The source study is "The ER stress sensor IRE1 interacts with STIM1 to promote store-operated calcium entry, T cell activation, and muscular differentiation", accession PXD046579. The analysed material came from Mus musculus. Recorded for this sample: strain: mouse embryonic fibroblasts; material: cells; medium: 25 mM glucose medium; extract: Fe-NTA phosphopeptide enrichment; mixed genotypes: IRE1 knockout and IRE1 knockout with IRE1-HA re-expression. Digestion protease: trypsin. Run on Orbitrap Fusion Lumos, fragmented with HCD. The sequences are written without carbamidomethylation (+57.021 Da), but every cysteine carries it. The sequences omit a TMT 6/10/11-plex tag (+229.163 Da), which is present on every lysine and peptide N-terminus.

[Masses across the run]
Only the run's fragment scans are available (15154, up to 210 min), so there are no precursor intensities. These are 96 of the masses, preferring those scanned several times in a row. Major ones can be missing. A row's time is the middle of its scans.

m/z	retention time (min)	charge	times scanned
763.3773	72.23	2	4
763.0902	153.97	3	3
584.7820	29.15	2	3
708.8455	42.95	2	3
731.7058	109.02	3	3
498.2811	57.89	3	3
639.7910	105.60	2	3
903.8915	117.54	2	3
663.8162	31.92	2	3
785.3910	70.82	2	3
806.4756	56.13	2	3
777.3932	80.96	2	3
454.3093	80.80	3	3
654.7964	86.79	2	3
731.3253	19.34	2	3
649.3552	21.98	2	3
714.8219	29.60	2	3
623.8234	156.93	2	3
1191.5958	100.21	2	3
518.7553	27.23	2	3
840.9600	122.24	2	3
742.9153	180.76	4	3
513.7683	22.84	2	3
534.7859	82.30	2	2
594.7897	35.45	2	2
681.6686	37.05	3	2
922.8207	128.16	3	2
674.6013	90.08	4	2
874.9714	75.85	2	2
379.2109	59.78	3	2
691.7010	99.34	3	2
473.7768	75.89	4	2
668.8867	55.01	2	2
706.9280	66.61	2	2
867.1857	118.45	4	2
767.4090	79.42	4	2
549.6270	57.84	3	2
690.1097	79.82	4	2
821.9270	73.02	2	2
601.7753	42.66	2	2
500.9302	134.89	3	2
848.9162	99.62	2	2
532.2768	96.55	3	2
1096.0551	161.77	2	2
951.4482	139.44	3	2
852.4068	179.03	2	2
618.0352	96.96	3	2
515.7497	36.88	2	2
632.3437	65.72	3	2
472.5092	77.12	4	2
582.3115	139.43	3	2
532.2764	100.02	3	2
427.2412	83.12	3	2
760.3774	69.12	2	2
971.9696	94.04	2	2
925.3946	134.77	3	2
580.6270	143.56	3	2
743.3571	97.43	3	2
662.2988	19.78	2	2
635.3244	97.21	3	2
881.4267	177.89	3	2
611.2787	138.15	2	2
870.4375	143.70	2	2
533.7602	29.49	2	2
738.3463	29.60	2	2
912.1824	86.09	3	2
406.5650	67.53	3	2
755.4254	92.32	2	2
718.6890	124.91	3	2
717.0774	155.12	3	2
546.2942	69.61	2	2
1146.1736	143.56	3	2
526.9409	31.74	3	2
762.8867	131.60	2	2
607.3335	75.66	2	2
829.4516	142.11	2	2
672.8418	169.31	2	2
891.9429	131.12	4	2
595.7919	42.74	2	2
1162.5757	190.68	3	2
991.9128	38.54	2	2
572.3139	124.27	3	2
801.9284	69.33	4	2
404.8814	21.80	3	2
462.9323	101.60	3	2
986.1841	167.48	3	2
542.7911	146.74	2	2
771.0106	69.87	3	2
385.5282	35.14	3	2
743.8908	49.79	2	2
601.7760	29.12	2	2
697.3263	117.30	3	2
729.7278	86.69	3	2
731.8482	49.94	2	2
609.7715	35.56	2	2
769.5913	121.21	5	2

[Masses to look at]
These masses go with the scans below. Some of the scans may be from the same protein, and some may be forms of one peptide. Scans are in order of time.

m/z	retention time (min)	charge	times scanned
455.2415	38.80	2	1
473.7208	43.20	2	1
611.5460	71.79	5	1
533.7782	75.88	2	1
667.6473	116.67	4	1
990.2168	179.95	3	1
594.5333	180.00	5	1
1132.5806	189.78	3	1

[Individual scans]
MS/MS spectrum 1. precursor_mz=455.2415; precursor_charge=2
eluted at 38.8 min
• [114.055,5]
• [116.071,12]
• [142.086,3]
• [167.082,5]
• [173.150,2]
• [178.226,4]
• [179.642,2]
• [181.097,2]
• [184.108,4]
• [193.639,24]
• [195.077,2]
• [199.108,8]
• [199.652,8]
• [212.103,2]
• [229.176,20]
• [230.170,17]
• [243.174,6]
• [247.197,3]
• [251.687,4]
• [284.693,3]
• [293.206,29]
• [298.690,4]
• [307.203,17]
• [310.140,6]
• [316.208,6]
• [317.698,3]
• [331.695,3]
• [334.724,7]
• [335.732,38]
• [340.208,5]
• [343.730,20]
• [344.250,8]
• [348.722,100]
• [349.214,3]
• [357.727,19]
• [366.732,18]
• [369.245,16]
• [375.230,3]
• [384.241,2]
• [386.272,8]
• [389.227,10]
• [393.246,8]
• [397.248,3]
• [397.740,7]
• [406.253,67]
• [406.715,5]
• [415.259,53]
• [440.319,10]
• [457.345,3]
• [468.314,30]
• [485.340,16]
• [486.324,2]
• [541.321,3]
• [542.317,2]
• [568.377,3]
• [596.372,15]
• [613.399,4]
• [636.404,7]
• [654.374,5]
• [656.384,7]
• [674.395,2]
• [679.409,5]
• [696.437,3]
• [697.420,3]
Suggested sequence: no reliable match

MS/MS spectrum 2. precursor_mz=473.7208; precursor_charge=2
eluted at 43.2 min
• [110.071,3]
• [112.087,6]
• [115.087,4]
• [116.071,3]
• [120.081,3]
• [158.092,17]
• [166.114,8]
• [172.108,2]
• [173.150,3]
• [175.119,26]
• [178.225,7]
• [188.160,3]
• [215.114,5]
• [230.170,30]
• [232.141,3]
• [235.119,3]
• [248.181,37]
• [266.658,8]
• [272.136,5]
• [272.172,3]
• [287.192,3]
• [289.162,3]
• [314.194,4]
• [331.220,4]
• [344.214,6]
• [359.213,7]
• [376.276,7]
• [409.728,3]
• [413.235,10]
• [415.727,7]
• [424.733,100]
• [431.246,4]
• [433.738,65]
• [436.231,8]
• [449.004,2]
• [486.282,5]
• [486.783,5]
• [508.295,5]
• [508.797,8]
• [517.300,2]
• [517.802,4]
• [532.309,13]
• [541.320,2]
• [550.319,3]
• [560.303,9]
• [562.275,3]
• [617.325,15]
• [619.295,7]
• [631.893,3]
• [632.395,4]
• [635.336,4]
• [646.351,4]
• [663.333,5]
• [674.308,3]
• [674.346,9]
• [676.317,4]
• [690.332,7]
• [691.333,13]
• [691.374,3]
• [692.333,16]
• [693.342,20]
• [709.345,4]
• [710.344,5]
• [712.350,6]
Suggested sequence: GGS(+79.97)FGGR
Conf.: firm, 99%
Peak annotations: 112.087 -> immonium R-NH3 | 120.081 -> immonium F | 158.092 -> y1-NH3 | 175.119 -> y1 | 215.114 -> y2-NH3 | 230.170 -> cleaved tag | 232.141 -> y2 | 272.136 -> y3-NH3 | 287.192 -> b1 | 289.162 -> y3 | 344.214 -> b2 | 413.235 -> b3-H3PO4 | 424.733 -> prec-H3PO4^2+ | 436.231 -> y4 | 560.303 -> b4-H3PO4 | 562.275 -> y6-H3PO4 | 617.325 -> b5-H3PO4 | 674.346 -> b6-H3PO4

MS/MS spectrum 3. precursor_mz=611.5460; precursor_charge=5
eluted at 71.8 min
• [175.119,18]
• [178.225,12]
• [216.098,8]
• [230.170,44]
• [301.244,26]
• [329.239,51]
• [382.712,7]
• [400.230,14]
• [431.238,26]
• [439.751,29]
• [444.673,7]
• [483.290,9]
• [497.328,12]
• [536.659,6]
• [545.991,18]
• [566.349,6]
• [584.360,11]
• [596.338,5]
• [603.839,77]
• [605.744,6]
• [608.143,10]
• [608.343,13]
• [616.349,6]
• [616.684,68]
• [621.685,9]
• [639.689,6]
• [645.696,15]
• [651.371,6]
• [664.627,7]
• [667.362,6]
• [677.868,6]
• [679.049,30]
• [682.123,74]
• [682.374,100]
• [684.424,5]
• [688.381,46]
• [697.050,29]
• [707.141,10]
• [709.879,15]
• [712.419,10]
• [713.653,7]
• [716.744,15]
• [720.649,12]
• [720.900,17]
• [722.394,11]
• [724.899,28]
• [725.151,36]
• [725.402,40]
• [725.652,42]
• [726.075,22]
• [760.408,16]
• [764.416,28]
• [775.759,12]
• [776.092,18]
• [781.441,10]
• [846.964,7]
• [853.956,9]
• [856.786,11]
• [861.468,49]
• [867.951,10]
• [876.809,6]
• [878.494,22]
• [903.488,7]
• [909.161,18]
Suggested sequence: VPASQPRPESKPDSQIPPQRPQR
Conf.: firm, 99%
Peak annotations: 175.119 -> y1 | 216.098 -> int. SQ | 230.170 -> cleaved tag | 301.244 -> a1 | 329.239 -> b1 | 382.712 -> y6-NH3^2+ | 400.230 -> y3 | 431.238 -> y7-NH3^2+ | 439.751 -> y7^2+ | 483.290 -> b7^2+ | 497.328 -> b3 | 545.991 -> b11^3+ | 566.349 -> b4-H2O | 584.360 -> b4 | 596.338 -> b9^2+ | 603.839 -> y10^2+ | 608.143 -> prec-NH3^5+ | 608.343 -> prec-NH3^5+ iso1 | 616.684 -> b13^3+ | 621.685 -> y14^3+ | 645.696 -> b14^3+ | 667.362 -> y5-NH3 | 684.424 -> a5 | 688.381 -> b15^3+ | 697.050 -> y16^3+ | 709.879 -> y12^2+ | 712.419 -> b5 | 726.075 -> b16^3+ | 764.416 -> y6-NH3 | 781.441 -> y6 | 861.468 -> y7-NH3 | 876.809 -> y21^3+ | 878.494 -> y7 | 909.161 -> y22^3+

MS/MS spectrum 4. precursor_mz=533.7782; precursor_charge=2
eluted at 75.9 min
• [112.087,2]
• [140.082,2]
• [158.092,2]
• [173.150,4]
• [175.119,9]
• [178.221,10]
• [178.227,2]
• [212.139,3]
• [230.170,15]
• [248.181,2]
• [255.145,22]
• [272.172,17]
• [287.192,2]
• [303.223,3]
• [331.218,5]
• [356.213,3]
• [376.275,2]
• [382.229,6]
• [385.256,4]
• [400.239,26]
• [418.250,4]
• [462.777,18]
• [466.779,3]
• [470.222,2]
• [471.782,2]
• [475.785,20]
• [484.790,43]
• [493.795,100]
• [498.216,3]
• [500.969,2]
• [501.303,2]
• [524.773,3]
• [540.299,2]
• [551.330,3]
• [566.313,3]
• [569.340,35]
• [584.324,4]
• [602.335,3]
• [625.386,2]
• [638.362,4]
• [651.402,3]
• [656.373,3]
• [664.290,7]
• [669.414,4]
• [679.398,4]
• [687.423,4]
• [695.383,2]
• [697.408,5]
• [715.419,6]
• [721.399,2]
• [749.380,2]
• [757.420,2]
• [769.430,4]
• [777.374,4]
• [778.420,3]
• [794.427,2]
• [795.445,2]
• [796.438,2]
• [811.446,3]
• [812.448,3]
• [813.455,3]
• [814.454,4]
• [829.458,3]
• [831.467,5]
Suggested sequence: TS(+79.97)PSLPR
Conf.: firm, 98%
Peak annotations: 112.087 -> immonium R-NH3 | 158.092 -> y1-NH3 | 175.119 -> y1 | 230.170 -> cleaved tag | 255.145 -> y2-NH3 | 272.172 -> y2 | 303.223 -> a1 | 331.218 -> b1 | 385.256 -> y3 | 400.239 -> b2-H3PO4 | 470.222 -> a2 | 484.790 -> prec-H3PO4^2+ | 498.216 -> b2 | 524.773 -> prec-H2O^2+ | 551.330 -> y5-H2O | 569.340 -> y5 | 584.324 -> b4-H3PO4 | 638.362 -> y6-H3PO4 | 664.290 -> b4-H2O | 697.408 -> b5-H3PO4 | 777.374 -> b5-H2O

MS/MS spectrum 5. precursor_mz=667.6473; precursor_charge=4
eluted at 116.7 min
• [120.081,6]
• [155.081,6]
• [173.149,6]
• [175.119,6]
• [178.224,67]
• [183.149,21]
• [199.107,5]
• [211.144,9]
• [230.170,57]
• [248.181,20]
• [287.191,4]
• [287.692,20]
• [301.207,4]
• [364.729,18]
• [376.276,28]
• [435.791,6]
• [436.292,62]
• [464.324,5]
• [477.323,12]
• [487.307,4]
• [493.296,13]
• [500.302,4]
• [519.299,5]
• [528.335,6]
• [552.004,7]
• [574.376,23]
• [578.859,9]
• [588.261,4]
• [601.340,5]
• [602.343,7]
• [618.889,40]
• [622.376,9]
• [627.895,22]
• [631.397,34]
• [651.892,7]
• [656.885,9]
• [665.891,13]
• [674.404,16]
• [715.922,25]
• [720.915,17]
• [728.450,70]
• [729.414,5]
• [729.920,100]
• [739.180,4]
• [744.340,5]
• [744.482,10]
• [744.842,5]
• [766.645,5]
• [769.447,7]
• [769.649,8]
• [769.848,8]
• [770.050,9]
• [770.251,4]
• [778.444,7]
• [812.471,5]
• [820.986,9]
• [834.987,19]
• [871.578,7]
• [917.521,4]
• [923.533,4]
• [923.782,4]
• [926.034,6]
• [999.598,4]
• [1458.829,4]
Suggested sequence: GQVKPSTSSQPILSAPGPTK
Conf.: firm, 99%
Peak annotations: 155.081 -> int. PG | 183.149 -> int. PI-CO | 199.107 -> int. PT | 211.144 -> int. PI | 230.170 -> cleaved tag | 287.191 -> b1 | 287.692 -> y3^2+ | 364.729 -> y5^2+ | 376.276 -> y1 | 436.292 -> b4^2+ | 477.323 -> y2 | 500.302 -> y8^2+ | 528.335 -> b6^2+ | 574.376 -> y3 | 578.859 -> b7^2+ | 588.261 -> int. PSTSSQ | 622.376 -> b8^2+ | 631.397 -> y4 | 656.885 -> b9-H2O^2+ | 665.891 -> b9^2+ | 720.915 -> b10-H2O^2+ | 728.450 -> y5 | 729.920 -> b10^2+ | 769.447 -> b11-H2O^2+ | 778.444 -> b11^2+ | 834.987 -> b12^2+ | 871.578 -> b4 | 926.034 -> b14-H2O^2+ | 999.598 -> y8 | 1458.829 -> b10

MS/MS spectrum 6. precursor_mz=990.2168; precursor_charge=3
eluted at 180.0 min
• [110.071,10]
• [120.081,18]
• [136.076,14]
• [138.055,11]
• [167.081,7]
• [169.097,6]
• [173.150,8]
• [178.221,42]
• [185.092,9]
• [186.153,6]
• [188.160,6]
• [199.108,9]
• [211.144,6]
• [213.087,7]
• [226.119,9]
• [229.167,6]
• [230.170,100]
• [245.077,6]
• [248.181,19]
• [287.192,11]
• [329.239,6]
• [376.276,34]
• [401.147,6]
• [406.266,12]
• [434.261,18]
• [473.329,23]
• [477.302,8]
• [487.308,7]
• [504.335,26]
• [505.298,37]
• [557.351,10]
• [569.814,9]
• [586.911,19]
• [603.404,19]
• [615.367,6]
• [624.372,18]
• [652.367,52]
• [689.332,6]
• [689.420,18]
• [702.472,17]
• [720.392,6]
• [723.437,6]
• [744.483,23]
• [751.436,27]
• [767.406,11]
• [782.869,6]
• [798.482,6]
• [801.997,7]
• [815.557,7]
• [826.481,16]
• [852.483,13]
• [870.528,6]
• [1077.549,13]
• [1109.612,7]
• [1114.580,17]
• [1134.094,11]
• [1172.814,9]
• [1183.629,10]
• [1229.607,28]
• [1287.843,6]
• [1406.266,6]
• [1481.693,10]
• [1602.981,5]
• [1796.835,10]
Suggested sequence: GFAFVTFDDHDTVDKIVVQK
Conf.: firm, 99%
Peak annotations: 110.071 -> immonium H | 120.081 -> immonium F | 230.170 -> cleaved tag | 287.192 -> b1 | 376.276 -> y1 | 406.266 -> a2 | 434.261 -> b2 | 477.302 -> a3 | 487.308 -> y2-NH3 | 504.335 -> y2 | 505.298 -> b3 | 586.911 -> y6^2+ | 603.404 -> y3 | 624.372 -> a4 | 652.367 -> b4 | 702.472 -> y4 | 723.437 -> a5 | 744.483 -> y9^2+ | 751.436 -> b5 | 782.869 -> b12-H2O^2+ | 801.997 -> y10^2+ | 815.557 -> y5 | 852.483 -> b6 | 870.528 -> y11^2+ | 1077.549 -> b15^2+ | 1109.612 -> y15^2+ | 1114.580 -> b8 | 1134.094 -> b16^2+ | 1172.814 -> y6 | 1183.629 -> b17^2+ | 1229.607 -> b9 | 1287.843 -> y7 | 1481.693 -> b11 | 1602.981 -> y10 | 1796.835 -> b14

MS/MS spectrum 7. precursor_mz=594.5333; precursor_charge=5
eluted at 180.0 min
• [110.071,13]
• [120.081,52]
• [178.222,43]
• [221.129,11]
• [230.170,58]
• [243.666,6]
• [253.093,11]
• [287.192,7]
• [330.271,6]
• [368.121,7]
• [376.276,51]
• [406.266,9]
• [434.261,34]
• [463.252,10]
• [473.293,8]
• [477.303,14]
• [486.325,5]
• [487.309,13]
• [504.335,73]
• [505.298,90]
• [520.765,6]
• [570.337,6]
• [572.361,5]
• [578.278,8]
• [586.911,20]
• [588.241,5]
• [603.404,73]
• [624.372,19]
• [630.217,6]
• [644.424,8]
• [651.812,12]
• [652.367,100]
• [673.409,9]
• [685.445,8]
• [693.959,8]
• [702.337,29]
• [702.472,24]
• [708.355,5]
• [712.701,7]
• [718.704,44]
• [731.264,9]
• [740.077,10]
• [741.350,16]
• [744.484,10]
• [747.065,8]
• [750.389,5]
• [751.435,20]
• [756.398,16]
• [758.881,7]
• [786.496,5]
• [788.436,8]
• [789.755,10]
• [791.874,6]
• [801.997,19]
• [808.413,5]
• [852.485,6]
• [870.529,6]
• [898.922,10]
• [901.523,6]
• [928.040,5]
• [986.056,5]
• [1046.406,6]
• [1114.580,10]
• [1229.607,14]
The same neutral mass as scan 6, at another charge and at about the same time. The peaks in common include that scan's y1, y2, y3, y4, y6^2+, y9^2+, y10^2+ and y11^2+.
Suggested sequence: GFAFVTFDDHDTVDKIVVQK
Conf.: firm, 99%
Peak annotations: 110.071 -> immonium H | 120.081 -> immonium F | 230.170 -> cleaved tag | 253.093 -> int. DH | 287.192 -> b1 | 368.121 -> int. DDH | 376.276 -> y1 | 406.266 -> a2 | 434.261 -> b2 | 473.293 -> int. DK | 477.303 -> a3 | 486.325 -> y2-H2O | 487.309 -> y2-NH3 | 504.335 -> y2 | 505.298 -> b3 | 572.361 -> int. VDK | 586.911 -> y6^2+ | 603.404 -> y3 | 624.372 -> a4 | 644.424 -> y7^2+ | 652.367 -> b4 | 673.409 -> int. TVDK | 685.445 -> y4-NH3 | 693.959 -> y8^2+ | 702.472 -> y4 | 718.704 -> b15^3+ | 740.077 -> y15^3+ | 741.350 -> b11^2+ | 744.484 -> y9^2+ | 751.435 -> b5 | 756.398 -> b16^3+ | 791.874 -> b12^2+ | 801.997 -> y10^2+ | 852.485 -> b6 | 870.529 -> y11^2+ | 898.922 -> b14^2+ | 928.040 -> y12^2+ | 1114.580 -> b8 | 1229.607 -> b9

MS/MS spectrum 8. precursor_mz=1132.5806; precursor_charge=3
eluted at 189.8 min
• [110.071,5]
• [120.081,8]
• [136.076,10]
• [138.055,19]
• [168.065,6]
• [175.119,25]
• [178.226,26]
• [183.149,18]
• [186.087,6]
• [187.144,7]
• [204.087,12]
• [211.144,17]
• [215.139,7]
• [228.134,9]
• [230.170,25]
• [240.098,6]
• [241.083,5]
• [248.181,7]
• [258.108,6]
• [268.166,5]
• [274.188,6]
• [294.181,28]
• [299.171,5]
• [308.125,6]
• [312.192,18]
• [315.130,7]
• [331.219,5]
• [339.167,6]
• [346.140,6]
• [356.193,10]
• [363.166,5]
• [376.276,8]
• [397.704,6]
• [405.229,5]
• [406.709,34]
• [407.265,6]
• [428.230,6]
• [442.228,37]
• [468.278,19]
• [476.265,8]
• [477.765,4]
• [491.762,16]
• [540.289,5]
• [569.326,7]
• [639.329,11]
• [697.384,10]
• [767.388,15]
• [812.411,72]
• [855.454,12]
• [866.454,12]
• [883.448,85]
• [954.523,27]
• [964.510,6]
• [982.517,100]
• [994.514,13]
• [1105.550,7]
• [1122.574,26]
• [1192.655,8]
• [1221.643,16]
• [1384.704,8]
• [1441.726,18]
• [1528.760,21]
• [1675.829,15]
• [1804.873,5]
Suggested sequence: THTQDAVPLTLGQEFSGYVQQVQYAMVR
Conf.: firm, 99%
Peak annotations: 110.071 -> immonium H | 120.081 -> immonium F | 136.076 -> immonium Y | 175.119 -> y1 | 183.149 -> int. PL-CO | 186.087 -> int. GQ | 187.144 -> int. LT-CO | 211.144 -> int. PL | 215.139 -> int. LT | 228.134 -> int. VQ | 230.170 -> cleaved tag | 240.098 -> int. QE-H2O | 258.108 -> int. QE | 268.166 -> int. AVP | 274.188 -> y2 | 294.181 -> int. PLT-H2O | 299.171 -> int. LGQ | 308.125 -> int. SGY | 312.192 -> int. PLT | 315.130 -> int. QDA | 331.219 -> b1 | 356.193 -> int. VQQ | 363.166 -> int. QYA | 397.704 -> b5-H2O^2+ | 405.229 -> y3 | 406.709 -> b5^2+ | 442.228 -> b6^2+ | 468.278 -> b2 | 476.265 -> y4 | 491.762 -> b7^2+ | 540.289 -> b8^2+ | 569.326 -> b3 | 639.329 -> y5 | 697.384 -> b4 | 767.388 -> y6 | 812.411 -> b5 | 855.454 -> a6 | 866.454 -> y7 | 883.448 -> b6 | 954.523 -> a7 | 964.510 -> b7-H2O | 982.517 -> b7 | 994.514 -> y8 | 1105.550 -> y9-NH3 | 1122.574 -> y9 | 1192.655 -> b9 | 1221.643 -> y10 | 1384.704 -> y11 | 1441.726 -> y12 | 1528.760 -> y13 | 1675.829 -> y14 | 1804.873 -> y15

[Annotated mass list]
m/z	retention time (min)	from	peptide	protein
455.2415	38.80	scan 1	unlabelled	-
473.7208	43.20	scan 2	GGS(+79.97)FGGR	Hnrnpa3
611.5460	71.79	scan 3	VPASQPRPESKPDSQIPPQRPQR	G3bp1
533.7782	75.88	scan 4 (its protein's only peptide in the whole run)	TS(+79.97)PSLPR	Integral membrane protein GPR137B (Q8C7F6) (rests on one peptide)
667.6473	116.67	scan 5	GQVKPSTSSQPILSAPGPTK	Hectd1
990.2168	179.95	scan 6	GFAFVTFDDHDTVDKIVVQK	Hnrnpa3
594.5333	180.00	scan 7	GFAFVTFDDHDTVDKIVVQK	Hnrnpa3
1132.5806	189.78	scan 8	THTQDAVPLTLGQEFSGYVQQVQYAMVR	Fh

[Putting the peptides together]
- Scans 2, 6 and 7: 2 peptides of Heterogeneous nuclear ribonucleoprotein A3 (Hnrnpa3, Q8BG05). These scans cover residues 168-187 and 349-355 of its 379 residues.